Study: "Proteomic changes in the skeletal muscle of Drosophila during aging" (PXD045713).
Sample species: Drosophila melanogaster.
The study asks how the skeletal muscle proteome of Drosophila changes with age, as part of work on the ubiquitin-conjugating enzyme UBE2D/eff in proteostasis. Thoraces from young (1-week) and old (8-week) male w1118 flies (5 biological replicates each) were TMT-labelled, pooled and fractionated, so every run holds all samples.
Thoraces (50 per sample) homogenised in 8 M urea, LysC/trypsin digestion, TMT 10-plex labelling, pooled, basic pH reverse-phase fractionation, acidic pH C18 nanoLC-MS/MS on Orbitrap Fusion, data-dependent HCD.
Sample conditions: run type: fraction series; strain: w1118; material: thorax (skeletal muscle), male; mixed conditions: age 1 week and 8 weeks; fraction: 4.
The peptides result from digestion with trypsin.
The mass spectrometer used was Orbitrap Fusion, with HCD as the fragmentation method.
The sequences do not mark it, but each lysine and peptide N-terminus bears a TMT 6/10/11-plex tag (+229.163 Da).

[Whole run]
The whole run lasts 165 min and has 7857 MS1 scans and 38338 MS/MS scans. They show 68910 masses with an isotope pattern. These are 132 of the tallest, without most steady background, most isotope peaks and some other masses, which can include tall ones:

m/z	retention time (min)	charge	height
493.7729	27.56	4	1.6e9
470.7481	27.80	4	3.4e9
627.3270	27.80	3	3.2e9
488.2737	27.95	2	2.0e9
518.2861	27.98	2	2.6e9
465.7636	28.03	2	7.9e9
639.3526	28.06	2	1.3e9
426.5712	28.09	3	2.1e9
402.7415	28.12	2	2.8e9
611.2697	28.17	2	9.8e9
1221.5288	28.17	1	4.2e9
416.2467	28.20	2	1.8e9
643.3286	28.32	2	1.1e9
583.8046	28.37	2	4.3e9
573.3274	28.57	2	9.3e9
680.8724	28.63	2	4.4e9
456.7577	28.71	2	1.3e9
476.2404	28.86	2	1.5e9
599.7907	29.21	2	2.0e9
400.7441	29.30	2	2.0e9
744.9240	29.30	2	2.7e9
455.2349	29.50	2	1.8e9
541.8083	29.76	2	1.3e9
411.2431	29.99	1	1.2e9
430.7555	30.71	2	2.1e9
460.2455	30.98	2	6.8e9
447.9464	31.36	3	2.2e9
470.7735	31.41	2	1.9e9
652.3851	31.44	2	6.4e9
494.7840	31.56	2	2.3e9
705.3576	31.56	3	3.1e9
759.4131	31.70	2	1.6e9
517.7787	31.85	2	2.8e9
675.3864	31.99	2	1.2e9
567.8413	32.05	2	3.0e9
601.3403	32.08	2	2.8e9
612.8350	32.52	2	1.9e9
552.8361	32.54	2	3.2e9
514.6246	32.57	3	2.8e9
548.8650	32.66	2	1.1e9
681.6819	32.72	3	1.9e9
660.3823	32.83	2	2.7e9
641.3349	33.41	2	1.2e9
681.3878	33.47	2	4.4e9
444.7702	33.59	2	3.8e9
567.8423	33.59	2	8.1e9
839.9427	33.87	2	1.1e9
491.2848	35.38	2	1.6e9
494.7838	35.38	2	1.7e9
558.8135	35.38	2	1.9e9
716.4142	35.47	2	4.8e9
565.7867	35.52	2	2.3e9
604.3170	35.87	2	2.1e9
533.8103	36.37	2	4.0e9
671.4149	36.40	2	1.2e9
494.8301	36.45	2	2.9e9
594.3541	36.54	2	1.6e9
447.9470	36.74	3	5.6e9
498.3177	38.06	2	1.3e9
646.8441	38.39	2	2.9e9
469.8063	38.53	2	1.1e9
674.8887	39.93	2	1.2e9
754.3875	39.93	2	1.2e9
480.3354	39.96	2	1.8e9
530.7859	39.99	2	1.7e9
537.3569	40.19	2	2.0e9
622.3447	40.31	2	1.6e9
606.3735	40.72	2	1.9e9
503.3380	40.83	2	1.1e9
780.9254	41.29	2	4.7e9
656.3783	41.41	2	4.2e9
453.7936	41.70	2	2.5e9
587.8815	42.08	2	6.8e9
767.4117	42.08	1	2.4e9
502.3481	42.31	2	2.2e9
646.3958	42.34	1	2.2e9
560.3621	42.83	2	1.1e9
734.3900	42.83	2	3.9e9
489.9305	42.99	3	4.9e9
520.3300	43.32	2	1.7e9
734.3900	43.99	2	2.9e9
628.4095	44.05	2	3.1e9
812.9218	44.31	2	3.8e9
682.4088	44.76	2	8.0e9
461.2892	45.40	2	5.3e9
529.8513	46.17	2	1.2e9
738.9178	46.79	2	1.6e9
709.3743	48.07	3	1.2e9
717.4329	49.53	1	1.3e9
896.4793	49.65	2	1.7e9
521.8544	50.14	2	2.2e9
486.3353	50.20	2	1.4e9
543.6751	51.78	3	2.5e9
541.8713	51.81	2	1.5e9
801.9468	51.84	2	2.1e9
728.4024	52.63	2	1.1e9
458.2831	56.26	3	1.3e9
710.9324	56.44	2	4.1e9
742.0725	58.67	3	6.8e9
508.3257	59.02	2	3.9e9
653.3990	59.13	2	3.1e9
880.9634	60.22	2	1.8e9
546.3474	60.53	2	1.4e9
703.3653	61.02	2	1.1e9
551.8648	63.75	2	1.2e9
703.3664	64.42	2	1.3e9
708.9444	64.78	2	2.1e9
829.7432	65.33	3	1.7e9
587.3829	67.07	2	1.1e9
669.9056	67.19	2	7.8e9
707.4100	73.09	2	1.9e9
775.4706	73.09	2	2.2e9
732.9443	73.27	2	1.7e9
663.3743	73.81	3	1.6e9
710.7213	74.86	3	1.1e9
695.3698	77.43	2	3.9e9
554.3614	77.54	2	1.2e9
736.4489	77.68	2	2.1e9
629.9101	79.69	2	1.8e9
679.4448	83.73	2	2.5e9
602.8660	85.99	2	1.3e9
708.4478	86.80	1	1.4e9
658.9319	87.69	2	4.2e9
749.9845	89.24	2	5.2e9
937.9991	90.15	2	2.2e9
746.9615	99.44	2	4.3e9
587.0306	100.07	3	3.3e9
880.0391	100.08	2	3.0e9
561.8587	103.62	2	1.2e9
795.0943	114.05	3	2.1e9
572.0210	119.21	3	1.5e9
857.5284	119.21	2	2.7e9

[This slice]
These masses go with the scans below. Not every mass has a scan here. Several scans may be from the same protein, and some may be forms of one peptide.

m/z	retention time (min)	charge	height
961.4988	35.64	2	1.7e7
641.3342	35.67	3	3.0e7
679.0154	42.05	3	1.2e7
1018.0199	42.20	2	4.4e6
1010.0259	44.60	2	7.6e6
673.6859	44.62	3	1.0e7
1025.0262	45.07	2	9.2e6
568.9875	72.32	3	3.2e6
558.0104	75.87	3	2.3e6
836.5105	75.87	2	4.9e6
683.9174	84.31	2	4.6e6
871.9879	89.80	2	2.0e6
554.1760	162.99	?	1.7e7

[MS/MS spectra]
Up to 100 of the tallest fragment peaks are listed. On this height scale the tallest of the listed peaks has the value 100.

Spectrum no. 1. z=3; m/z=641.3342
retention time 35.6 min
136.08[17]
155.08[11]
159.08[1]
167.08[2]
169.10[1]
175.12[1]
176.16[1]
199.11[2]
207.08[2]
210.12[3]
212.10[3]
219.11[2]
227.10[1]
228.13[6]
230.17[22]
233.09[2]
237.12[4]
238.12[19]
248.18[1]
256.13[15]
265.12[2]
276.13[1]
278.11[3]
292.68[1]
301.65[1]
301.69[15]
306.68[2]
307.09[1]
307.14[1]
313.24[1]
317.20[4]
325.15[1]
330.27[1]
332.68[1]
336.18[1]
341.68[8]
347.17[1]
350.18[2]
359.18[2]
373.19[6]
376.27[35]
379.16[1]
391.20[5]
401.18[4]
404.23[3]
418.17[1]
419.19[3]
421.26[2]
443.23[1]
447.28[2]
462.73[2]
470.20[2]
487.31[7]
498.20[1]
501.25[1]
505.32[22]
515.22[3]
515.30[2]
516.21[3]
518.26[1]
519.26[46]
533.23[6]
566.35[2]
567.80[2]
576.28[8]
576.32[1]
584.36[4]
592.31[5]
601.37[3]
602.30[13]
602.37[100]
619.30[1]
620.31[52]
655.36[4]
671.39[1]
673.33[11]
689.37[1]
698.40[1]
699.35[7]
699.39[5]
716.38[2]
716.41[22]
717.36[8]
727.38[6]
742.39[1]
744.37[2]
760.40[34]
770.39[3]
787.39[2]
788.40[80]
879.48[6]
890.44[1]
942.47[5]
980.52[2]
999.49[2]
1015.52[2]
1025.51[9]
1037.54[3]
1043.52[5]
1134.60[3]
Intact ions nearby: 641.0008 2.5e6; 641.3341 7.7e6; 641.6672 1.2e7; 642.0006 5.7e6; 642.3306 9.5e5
Best candidate: SSDTPAPGTYNPEK - 99%
Peak assignments:
602.37  y3
788.40  b6
620.31  b4
519.26  b3
376.27  y1
760.40  a6
230.17  cleaved tag
716.41  y4
505.32  y2
238.12  internal PGT-H2O
136.08  imm. Y
301.69  y3++
256.13  internal PGT
602.30  b4-H2O
155.08  internal PG
1025.51  b9-H2O
717.36  b5
487.31  y2-H2O
699.35  b5-H2O
533.23  internal PGTYN
879.48  y5
942.47  b8
699.39  y4-NH3
1043.52  b9
592.31  a4
237.12  internal TY-CO
317.20  b1
584.36  y3-H2O
278.11  internal YN
404.23  b2
419.19  internal PGTY
212.10  internal NP
770.39  b6-H2O
1134.60  y8
1037.54  y7
199.11  internal TP
1015.52  a9
567.80  y8++
980.52  y6
265.12  internal TY
169.10  internal PA
227.10  internal PE
292.68  y3-H2O++
379.16  internal TYN
159.08  internal GT
689.37  a5
698.40  y4-H2O
501.25  b3-H2O

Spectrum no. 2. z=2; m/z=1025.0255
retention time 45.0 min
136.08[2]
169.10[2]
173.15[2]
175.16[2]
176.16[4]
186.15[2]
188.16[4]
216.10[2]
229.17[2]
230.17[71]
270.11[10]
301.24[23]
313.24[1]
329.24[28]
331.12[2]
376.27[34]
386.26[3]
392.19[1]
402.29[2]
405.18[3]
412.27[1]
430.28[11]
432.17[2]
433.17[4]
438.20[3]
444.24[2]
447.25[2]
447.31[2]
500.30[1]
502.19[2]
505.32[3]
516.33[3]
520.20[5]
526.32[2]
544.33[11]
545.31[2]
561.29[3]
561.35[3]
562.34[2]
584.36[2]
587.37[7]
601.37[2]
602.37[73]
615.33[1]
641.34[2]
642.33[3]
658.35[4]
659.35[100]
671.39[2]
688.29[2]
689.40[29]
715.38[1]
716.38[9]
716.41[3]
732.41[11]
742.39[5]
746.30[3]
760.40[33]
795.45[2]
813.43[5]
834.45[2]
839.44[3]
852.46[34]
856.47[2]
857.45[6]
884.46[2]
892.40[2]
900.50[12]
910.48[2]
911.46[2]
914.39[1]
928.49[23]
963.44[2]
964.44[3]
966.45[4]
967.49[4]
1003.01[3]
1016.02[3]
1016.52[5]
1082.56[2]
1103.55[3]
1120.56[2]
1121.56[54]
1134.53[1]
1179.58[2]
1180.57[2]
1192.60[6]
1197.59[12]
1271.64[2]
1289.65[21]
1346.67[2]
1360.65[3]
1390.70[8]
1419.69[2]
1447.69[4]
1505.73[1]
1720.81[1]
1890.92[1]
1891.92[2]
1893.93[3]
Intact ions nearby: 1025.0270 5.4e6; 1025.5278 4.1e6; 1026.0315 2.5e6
Best candidate: VTNDTPAPGDYSPEK - 99%
Peak assignments:
659.35  b4
602.37  y3
230.17  cleaved tag
1121.56  y8
852.46  y5
376.27  y1
760.40  b5
689.40  y4
329.24  b1
928.49  b7
301.24  a1
1289.65  y10
1197.59  b10
900.50  a7
430.28  b2
732.41  a5
544.33  b3
270.11  internal PGD
1390.70  y11
1192.60  y9
857.45  b6
1016.52  precursor-NH3++
520.20  internal PGDYS
742.39  b5-H2O
967.49  y6
433.17  internal PGDY
1447.69  b12
839.44  b6-H2O
438.20  internal PAPGD
505.32  y2
516.33  a3
1016.02  precursor-H2O++
1103.55  y8-H2O
642.33  b4-NH3
1360.65  b11
561.29  y8++
331.12  internal TND
910.48  b7-H2O
641.34  b4-H2O
834.45  y5-H2O
1179.58  b10-H2O
402.29  a2
136.08  imm. Y
584.36  y3-H2O
1180.57  b10-NH3
432.17  internal TNDT
671.39  y4-H2O
1271.64  y10-H2O
216.10  internal TN
1419.69  a12
169.10  internal PA
1082.56  b9
911.46  b7-NH3
526.32  b3-H2O
1720.81  y14
412.27  b2-H2O
1505.73  y12

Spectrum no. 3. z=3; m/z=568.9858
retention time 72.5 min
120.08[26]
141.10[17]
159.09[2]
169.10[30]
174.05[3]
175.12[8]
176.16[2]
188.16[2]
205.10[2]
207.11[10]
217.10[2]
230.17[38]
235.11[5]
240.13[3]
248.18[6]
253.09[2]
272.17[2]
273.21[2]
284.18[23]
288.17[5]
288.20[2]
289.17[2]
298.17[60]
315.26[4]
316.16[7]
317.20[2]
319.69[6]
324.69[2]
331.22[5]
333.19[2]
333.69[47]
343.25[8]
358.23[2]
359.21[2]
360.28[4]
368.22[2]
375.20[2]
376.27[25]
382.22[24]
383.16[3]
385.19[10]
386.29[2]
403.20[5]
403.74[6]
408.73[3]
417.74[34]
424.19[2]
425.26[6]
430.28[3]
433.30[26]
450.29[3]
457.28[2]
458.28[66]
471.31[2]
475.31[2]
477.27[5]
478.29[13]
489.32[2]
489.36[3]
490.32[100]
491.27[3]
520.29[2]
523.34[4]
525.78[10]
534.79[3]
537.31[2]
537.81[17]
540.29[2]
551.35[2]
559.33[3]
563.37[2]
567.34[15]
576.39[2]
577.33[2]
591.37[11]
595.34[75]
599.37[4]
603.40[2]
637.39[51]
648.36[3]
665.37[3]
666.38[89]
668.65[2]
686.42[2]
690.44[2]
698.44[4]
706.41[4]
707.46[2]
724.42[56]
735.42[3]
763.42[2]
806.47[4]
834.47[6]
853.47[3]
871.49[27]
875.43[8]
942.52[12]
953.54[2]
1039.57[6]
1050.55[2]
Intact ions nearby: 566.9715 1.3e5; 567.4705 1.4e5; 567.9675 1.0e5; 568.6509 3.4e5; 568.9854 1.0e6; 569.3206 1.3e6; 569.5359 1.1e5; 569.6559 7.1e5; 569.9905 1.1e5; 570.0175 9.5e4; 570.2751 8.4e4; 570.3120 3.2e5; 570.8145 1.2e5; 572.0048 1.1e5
Best candidate: LDHAPAFSFGGK - 99%
Peak assignments:
490.32  y3
666.38  b4
595.34  b3
458.28  b2
298.17  b3++
724.42  y5
637.39  y4
333.69  b4++
230.17  cleaved tag
417.74  b6++
169.10  internal AP
871.49  y6
120.08  imm. F
433.30  y2
376.27  y1
382.22  b5++
141.10  internal AP-CO
567.34  a3
942.52  y7
525.78  b8-H2O++
207.11  internal FS-CO
343.25  b1
316.16  internal PAF
834.47  b6
1039.57  y8
235.11  internal FS
403.20  internal PAFS
315.26  a1
806.47  a6
706.41  y5-H2O
240.13  internal APA
648.36  b4-H2O
430.28  a2
534.79  b8++
408.73  b6-H2O++
853.47  y6-H2O
491.27  b7++
1050.55  b8-H2O
289.17  b3-H2O++
577.33  b3-H2O
324.69  b4-H2O++
763.42  b5
205.10  internal FG
253.09  internal DH
520.29  y8++
217.10  internal FS-H2O

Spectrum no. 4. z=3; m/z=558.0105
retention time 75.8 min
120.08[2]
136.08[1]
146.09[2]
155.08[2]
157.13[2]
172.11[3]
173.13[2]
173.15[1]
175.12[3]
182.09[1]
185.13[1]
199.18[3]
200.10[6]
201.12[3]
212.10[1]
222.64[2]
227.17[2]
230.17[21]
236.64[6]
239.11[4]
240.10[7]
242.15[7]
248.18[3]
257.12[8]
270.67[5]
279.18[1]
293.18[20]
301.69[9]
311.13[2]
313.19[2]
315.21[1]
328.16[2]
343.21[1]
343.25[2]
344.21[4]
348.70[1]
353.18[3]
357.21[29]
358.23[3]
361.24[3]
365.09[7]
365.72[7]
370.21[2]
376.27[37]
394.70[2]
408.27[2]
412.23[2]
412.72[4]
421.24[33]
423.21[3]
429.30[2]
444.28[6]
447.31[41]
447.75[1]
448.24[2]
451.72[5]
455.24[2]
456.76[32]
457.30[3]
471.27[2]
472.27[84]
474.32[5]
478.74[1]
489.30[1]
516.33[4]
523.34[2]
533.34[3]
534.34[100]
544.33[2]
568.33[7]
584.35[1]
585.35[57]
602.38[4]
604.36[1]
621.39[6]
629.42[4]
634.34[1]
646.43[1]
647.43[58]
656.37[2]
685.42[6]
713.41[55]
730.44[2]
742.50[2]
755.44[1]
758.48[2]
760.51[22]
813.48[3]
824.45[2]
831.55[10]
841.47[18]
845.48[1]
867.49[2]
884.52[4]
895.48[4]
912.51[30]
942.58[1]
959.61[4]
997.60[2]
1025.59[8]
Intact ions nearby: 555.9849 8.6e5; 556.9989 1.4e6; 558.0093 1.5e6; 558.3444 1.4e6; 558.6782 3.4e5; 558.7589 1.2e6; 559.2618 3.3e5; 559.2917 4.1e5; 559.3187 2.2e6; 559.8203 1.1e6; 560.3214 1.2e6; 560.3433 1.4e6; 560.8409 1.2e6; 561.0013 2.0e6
Best candidate: GGQLQQALLSAK - 99%
Peak assignments:
534.34  y3
472.27  b3
647.43  y4
585.35  b4
713.41  b5
447.31  y2
376.27  y1
912.51  b7
760.51  y5
230.17  cleaved tag
841.47  b6
831.55  y6
257.12  internal QQ
1025.59  b8
568.33  b4-NH3
242.15  internal QL
444.28  a3
200.10  internal QA
685.42  a5
884.52  a7
629.42  y4-H2O
516.33  y3-H2O
344.21  b2
959.61  y7
895.48  b7-NH3
813.48  a6
199.18  internal LL-CO
172.11  internal QA-CO
201.12  internal LS
313.19  internal QAL
429.30  y2-H2O
455.24  b3-NH3
824.45  b6-NH3
370.21  internal QLQ
157.13  internal AL-CO
173.13  internal LS-CO
742.50  y5-H2O
227.17  internal LL
997.60  a8
328.16  internal QQA
185.13  internal AL
315.21  y4-H2O++
942.58  y7-NH3

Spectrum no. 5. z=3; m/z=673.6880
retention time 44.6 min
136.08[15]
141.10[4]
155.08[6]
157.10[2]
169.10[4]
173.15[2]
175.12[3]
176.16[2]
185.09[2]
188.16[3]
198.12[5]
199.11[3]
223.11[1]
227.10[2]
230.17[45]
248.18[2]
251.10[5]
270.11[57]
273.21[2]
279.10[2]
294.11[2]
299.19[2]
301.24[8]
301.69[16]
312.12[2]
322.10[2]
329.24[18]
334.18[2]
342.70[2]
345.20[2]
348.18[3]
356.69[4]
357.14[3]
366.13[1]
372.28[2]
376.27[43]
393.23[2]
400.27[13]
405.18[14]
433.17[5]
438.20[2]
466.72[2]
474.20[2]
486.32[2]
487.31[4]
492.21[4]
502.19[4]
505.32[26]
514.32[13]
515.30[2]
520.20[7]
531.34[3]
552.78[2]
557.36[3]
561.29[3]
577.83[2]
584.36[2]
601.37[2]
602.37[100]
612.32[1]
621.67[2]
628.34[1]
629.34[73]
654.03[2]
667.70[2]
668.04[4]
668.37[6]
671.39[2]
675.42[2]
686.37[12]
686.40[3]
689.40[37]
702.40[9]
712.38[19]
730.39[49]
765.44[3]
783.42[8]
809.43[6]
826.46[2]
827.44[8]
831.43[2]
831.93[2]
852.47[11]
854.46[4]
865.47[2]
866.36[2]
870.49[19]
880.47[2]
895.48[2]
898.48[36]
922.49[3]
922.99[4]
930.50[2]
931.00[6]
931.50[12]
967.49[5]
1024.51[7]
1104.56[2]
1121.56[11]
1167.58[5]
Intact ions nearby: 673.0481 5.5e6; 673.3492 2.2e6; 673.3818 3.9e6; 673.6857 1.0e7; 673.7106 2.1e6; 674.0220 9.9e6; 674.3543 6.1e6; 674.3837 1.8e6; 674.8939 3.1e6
Best candidate: VANDTPAPGDYSPEK - 99%
Peak assignments:
602.37  y3
629.34  b4
270.11  internal PGD
730.39  b5
230.17  cleaved tag
376.27  y1
689.40  y4
898.48  b7
505.32  y2
712.38  b5-H2O
870.49  a7
329.24  b1
301.69  y3++
136.08  imm. Y
400.27  b2
514.32  b3
852.47  y5
1121.56  y8
702.40  a5
301.24  a1
827.44  b6
1024.51  y7
520.20  internal PGDYS
155.08  internal PG
809.43  b6-H2O
433.17  internal PGDY
1167.58  b10
967.49  y6
251.10  internal YS
141.10  internal PA-CO
487.31  y2-H2O
169.10  internal PA
561.29  y8++
199.11  internal TP
438.20  internal PAPGD
584.36  y3-H2O
880.47  b7-H2O
486.32  a3
671.39  y4-H2O
157.10  internal SP-CO
227.10  internal PE
185.09  internal SP
372.28  a2
279.10  internal DY
345.20  y4++
366.13  internal DYS
612.32  b4-NH3
223.11  internal YS-CO

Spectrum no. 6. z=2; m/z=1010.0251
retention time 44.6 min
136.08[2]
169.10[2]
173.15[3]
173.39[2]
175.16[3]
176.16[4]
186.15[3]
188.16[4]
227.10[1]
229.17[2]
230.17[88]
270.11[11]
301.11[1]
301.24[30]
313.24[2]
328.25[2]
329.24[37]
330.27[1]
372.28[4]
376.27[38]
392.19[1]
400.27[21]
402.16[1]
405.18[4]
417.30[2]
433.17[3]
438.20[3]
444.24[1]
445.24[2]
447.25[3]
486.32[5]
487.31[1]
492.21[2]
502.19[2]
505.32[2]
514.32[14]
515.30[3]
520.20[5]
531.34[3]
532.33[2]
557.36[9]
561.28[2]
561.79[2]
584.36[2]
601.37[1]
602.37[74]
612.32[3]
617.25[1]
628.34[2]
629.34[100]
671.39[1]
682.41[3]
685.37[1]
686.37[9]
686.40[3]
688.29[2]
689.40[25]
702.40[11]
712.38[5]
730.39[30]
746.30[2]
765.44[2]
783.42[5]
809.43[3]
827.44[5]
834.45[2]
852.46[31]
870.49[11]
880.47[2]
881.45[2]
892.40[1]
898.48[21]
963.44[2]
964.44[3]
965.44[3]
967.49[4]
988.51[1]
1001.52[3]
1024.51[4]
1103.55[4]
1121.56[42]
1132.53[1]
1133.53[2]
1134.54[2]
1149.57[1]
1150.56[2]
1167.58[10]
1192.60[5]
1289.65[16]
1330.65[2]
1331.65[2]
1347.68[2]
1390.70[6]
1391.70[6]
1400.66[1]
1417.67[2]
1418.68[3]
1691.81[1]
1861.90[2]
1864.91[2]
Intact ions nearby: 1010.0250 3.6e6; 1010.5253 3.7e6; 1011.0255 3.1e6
Same neutral mass as scan 5, in a different charge state and at about the same time. Shared peaks include that scan's y2, y3, y4, y5, y6, y7, y8 and y8++.
Best candidate: VANDTPAPGDYSPEK - 99%
Peak assignments:
629.34  b4
230.17  cleaved tag
602.37  y3
1121.56  y8
376.27  y1
329.24  b1
852.46  y5
730.39  b5
301.24  a1
689.40  y4
400.27  b2
898.48  b7
1289.65  y10
514.32  b3
702.40  a5
870.49  a7
270.11  internal PGD
1167.58  b10
1391.70  y11 M+1
1390.70  y11
827.44  b6
712.38  b5-H2O
520.20  internal PGDYS
486.32  a3
1192.60  y9
1024.51  y7
967.49  y6
372.28  a2
1103.55  y8-H2O
433.17  internal PGDY
1001.52  precursor-NH3++
809.43  b6-H2O
612.32  b4-NH3
1418.68  b12 M+1
438.20  internal PAPGD
505.32  y2
1331.65  b11 M+1
1417.67  b12
561.79  y8++ M+1
1330.65  b11
834.45  y5-H2O
136.08  imm. Y
881.45  b7-NH3
561.28  y8++
169.10  internal PA
584.36  y3-H2O
880.47  b7-H2O
1150.56  b10-NH3
301.11  internal AND
402.16  internal ANDT
1149.57  b10-H2O
487.31  y2-H2O
671.39  y4-H2O
227.10  internal PE
617.25  internal PGDYSP

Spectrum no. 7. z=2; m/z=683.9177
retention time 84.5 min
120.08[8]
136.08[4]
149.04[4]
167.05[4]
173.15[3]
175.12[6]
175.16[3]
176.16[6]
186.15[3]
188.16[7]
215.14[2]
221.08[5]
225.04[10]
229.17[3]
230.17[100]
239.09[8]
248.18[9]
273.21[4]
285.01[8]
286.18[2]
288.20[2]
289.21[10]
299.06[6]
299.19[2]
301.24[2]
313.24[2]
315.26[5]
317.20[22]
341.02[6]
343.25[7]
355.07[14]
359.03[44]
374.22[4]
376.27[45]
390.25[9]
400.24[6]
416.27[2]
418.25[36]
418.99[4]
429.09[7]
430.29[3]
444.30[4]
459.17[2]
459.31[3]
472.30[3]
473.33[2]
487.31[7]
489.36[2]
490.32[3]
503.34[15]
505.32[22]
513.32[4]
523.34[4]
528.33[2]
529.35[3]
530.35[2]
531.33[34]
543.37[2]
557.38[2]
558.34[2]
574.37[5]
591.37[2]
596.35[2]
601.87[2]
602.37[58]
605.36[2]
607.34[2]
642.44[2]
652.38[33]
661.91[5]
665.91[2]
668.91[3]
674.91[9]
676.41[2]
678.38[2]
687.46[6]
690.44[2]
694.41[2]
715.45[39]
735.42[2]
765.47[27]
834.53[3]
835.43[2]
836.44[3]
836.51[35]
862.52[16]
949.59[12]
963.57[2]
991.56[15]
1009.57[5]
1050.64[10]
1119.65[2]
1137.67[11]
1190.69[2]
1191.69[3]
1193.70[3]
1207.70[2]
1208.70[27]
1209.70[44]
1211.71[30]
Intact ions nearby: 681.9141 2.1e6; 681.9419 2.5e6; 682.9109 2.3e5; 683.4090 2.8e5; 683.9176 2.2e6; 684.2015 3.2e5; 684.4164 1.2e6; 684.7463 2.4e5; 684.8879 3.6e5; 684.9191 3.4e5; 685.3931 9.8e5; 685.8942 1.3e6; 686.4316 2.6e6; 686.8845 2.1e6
Best candidate: STIALFEK - 99%
Peak assignments:
230.17  cleaved tag
602.37  b4
376.27  y1
715.45  b5
418.25  b2
836.51  y5
531.33  b3
652.38  y3
765.47  y4
505.32  y2
317.20  b1
862.52  b6
503.34  a3
991.56  b7
949.59  y6
1050.64  y7
289.21  a1
674.91  precursor-H2O++
390.25  a2
120.08  imm. F
487.31  y2-H2O
687.46  a5
400.24  b2-H2O
574.37  a4
513.32  b3-H2O
834.53  a6
963.57  a7
286.18  internal TIA
215.14  internal TI

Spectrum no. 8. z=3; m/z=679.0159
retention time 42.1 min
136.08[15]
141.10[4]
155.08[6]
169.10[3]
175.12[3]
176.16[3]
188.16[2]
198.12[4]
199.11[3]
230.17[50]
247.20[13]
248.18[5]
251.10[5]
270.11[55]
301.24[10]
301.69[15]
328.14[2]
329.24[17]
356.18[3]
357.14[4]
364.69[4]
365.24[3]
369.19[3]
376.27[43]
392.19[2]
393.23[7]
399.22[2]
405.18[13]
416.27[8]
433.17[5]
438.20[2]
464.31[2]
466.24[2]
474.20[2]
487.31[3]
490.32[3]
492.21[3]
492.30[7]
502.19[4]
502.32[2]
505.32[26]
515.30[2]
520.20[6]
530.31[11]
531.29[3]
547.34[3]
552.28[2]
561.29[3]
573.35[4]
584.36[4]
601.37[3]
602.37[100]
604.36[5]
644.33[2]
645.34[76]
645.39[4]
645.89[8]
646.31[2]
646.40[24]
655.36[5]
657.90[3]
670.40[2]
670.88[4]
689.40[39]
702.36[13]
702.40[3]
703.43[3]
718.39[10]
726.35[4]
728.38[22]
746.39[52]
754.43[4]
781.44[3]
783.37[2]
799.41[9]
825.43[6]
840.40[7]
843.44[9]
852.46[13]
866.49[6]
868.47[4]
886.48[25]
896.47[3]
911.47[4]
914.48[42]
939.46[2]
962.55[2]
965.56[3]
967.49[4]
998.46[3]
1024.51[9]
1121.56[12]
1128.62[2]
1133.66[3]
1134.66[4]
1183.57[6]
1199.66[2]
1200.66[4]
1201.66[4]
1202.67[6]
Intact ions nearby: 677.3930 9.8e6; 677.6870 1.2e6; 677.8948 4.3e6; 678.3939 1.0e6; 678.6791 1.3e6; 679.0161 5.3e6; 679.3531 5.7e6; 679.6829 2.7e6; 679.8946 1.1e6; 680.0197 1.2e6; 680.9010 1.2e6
Best candidate: VSNDTPAPGDYSPEK - 99%
Peak assignments:
602.37  y3
645.34  b4
270.11  internal PGD
746.39  b5
230.17  cleaved tag
376.27  y1
914.48  b7
689.40  y4
505.32  y2
886.48  a7
728.38  b5-H2O
329.24  b1
136.08  imm. Y
301.69  y3++
852.46  y5
1121.56  y8
530.31  b3
301.24  a1
718.39  a5
843.44  b6
1024.51  y7
416.27  b2
520.20  internal PGDYS
1183.57  b10
155.08  internal PG
825.43  b6-H2O
433.17  internal PGDY
251.10  internal YS
967.49  y6
141.10  internal PA-CO
584.36  y3-H2O
487.31  y2-H2O
169.10  internal PA
561.29  y8++
199.11  internal TP
896.47  b7-H2O
438.20  internal PAPGD
552.28  y8-H2O++
502.32  a3

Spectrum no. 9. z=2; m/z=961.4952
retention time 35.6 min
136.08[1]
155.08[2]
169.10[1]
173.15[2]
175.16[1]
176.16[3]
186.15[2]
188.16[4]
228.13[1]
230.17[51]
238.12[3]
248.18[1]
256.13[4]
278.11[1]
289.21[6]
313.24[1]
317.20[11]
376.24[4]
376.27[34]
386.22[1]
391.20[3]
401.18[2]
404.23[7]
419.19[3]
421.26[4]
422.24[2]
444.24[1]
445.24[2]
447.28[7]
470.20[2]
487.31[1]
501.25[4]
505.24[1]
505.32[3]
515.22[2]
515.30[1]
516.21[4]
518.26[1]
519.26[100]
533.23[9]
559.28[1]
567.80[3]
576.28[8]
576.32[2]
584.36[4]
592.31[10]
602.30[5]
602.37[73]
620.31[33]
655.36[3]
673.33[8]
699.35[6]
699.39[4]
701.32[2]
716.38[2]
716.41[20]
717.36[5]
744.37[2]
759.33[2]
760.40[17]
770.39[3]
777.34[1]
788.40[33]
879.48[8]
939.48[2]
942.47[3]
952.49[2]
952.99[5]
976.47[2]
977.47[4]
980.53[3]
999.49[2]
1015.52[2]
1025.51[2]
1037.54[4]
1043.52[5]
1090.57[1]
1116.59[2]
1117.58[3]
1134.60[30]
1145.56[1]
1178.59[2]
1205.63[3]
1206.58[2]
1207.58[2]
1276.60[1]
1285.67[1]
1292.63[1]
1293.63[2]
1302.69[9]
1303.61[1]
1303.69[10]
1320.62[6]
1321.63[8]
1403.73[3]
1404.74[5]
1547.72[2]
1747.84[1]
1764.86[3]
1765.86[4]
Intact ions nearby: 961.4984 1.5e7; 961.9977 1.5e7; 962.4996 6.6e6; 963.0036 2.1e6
Same neutral mass as scan 1, at another charge and at about the same time. The peaks in common include scan 1's y2, y3, y4, y5, y6, y7, y8 and y8++.
Best candidate: SSDTPAPGTYNPEK - 99%
Peak assignments:
519.26  b3
602.37  y3
230.17  cleaved tag
376.27  y1
620.31  b4
788.40  b6
1134.60  y8
716.41  y4
760.40  a6
317.20  b1
1303.69  y10 M+1
592.31  a4
533.23  internal PGTYN
1302.69  y10
879.48  y5
1321.63  b11 M+1
404.23  b2
1320.62  b11
699.35  b5-H2O
289.21  a1
602.30  b4-H2O
717.36  b5
1043.52  b9
952.99  precursor-NH3++
1404.74  y11 M+1
256.13  internal PGT
699.39  y4-NH3
501.25  b3-H2O
376.24  a2
1037.54  y7
584.36  y3-H2O
505.32  y2
1117.58  y8-NH3
1205.63  y9
1403.73  y11
980.53  y6
942.47  b8
419.19  internal PGTY
567.80  y8++
770.39  b6-H2O
238.12  internal PGT-H2O
952.49  precursor-H2O++
1025.51  b9-H2O
1207.58  b10 M+1
1206.58  b10
1178.59  a10
1116.59  y8-H2O
1015.52  a9
1293.63  a11 M+1
155.08  internal PG
1285.67  y10-NH3
136.08  imm. Y
559.28  y8-NH3++
1292.63  a11
487.31  y2-H2O
169.10  internal PA
386.22  b2-H2O
278.11  internal YN

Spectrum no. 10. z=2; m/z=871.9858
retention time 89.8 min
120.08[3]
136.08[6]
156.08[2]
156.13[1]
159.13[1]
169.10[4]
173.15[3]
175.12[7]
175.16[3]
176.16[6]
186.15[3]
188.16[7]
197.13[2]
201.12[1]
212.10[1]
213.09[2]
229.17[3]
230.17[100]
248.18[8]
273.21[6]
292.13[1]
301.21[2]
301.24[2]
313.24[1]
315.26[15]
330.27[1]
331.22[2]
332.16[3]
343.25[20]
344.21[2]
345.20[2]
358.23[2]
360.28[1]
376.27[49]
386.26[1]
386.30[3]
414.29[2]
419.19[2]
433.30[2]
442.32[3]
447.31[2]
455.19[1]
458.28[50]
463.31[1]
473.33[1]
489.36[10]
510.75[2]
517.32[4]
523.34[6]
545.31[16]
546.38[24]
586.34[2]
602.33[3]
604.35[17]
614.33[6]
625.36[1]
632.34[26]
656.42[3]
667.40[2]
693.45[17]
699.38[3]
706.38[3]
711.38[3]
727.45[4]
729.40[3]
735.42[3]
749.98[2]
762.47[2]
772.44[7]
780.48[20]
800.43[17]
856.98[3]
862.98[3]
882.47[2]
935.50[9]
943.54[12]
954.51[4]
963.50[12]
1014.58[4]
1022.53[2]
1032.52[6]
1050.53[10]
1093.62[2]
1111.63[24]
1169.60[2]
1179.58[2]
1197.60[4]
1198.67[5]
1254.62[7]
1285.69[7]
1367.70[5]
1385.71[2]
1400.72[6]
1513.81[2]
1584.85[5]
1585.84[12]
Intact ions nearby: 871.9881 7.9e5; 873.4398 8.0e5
Best candidate: LDSSPAYSFGLK - 99%
Peak assignments:
230.17  cleaved tag
458.28  b2
376.27  y1
632.34  b4
1111.63  y8
546.38  y3
343.25  b1
780.48  y5
800.43  b6
693.45  y4
604.35  a4
545.31  b3
315.26  a1
963.50  b7
943.54  y6
1050.53  b8
489.36  y2
935.50  a7
772.44  a6
1254.62  b10
1285.69  y10
136.08  imm. Y
1032.52  b8-H2O
614.33  b4-H2O
1400.72  y11
1198.67  y9
1367.70  b11
1197.60  b9
517.32  a3
169.10  internal PA
1014.58  y7
120.08  imm. F
729.40  b5
711.38  b5-H2O
862.98  precursor-H2O++
332.16  internal PAY
419.19  internal SPAY
1179.58  b9-H2O
1022.53  a8
1169.60  a9
1093.62  y8-H2O
762.47  y5-H2O
292.13  internal SFG
455.19  internal YSFG

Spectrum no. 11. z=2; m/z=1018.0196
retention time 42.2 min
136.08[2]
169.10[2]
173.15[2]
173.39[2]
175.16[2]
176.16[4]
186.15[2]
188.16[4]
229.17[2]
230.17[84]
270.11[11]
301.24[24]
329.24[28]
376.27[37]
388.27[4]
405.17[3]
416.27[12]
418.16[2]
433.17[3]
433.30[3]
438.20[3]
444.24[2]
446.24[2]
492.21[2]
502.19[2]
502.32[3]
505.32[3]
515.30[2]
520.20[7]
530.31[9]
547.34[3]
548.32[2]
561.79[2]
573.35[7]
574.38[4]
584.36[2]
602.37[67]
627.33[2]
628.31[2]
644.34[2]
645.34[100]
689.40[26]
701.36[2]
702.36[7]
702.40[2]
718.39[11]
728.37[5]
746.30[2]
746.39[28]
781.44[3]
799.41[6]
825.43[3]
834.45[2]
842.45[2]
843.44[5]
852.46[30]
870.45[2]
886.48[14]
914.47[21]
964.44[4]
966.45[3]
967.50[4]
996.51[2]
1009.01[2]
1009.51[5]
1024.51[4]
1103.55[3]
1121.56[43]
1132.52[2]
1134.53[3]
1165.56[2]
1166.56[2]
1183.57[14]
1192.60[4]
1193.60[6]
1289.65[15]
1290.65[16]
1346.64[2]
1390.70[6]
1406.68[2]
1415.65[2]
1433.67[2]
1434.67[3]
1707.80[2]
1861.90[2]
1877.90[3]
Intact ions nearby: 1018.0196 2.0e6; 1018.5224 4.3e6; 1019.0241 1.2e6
The same neutral mass as scan 8, at another charge and at about the same time. Recurring here: that scan's y1, y2, y3, y4, y5, y6, y7 and y8.
Best candidate: VSNDTPAPGDYSPEK - 99%
Peak assignments:
645.34  b4
230.17  cleaved tag
602.37  y3
1121.56  y8
376.27  y1
852.46  y5
329.24  b1
746.39  b5
689.40  y4
301.24  a1
914.47  b7
1290.65  y10 M+1
1289.65  y10
1183.57  b10
886.48  a7
416.27  b2
718.39  a5
270.11  internal PGD
530.31  b3
520.20  internal PGDYS
1390.70  y11
1193.60  y9 M+1
728.37  b5-H2O
843.44  b6
1009.51  precursor-NH3++
967.50  y6
1024.51  y7
1192.60  y9
388.27  a2
438.20  internal PAPGD
1103.55  y8-H2O
825.43  b6-H2O
433.17  internal PGDY
502.32  a3
505.32  y2
1434.67  b12 M+1
628.31  b4-NH3
1346.64  b11
1166.56  b10-H2O M+1
627.33  b4-H2O
1433.67  b12
136.08  imm. Y
584.36  y3-H2O
1009.01  precursor-H2O++
1415.65  b12-H2O
1165.56  b10-H2O
418.16  internal SNDT
169.10  internal PA
834.45  y5-H2O

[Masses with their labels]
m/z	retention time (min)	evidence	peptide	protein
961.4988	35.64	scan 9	SSDTPAPGTYNPEK	Uncharacterized protein, isoform I (M9PB71)
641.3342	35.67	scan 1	SSDTPAPGTYNPEK	Uncharacterized protein, isoform I (M9PB71)
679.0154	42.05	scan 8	VSNDTPAPGDYSPEK	Uncharacterized protein, isoform I (M9PB71)
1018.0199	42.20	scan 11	VSNDTPAPGDYSPEK	Uncharacterized protein, isoform I (M9PB71)
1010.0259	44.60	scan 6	VANDTPAPGDYSPEK	Uncharacterized protein, isoform I (M9PB71)
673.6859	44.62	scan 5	VANDTPAPGDYSPEK	Uncharacterized protein, isoform I (M9PB71)
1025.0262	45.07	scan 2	VTNDTPAPGDYSPEK	Uncharacterized protein, isoform I (M9PB71)
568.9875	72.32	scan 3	LDHAPAFSFGGK	Uncharacterized protein, isoform I (M9PB71)
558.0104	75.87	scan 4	GGQLQQALLSAK	Elp1
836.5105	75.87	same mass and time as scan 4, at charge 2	GGQLQQALLSAK	Elp1
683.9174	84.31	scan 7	STIALFEK	Elp1
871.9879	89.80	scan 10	LDSSPAYSFGLK	Uncharacterized protein, isoform I (M9PB71)
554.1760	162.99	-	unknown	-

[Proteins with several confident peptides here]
- Scans 1, 2, 3, 5, 6, 8, 9, 10 and 11: 6 peptides of Uncharacterized protein, isoform I (Dmel\CG8086, M9PB71). These scans cover residues 362-375, 625-639, 889-903, 988-1002, 1269-1280 and 1401-1412 of its 1603 residues.
- Scans 4 and 7: 2 peptides of Elongator complex protein 1 (Elp1, Q9VGK7). These scans cover residues 257-264 and 941-952 of its 1252 residues.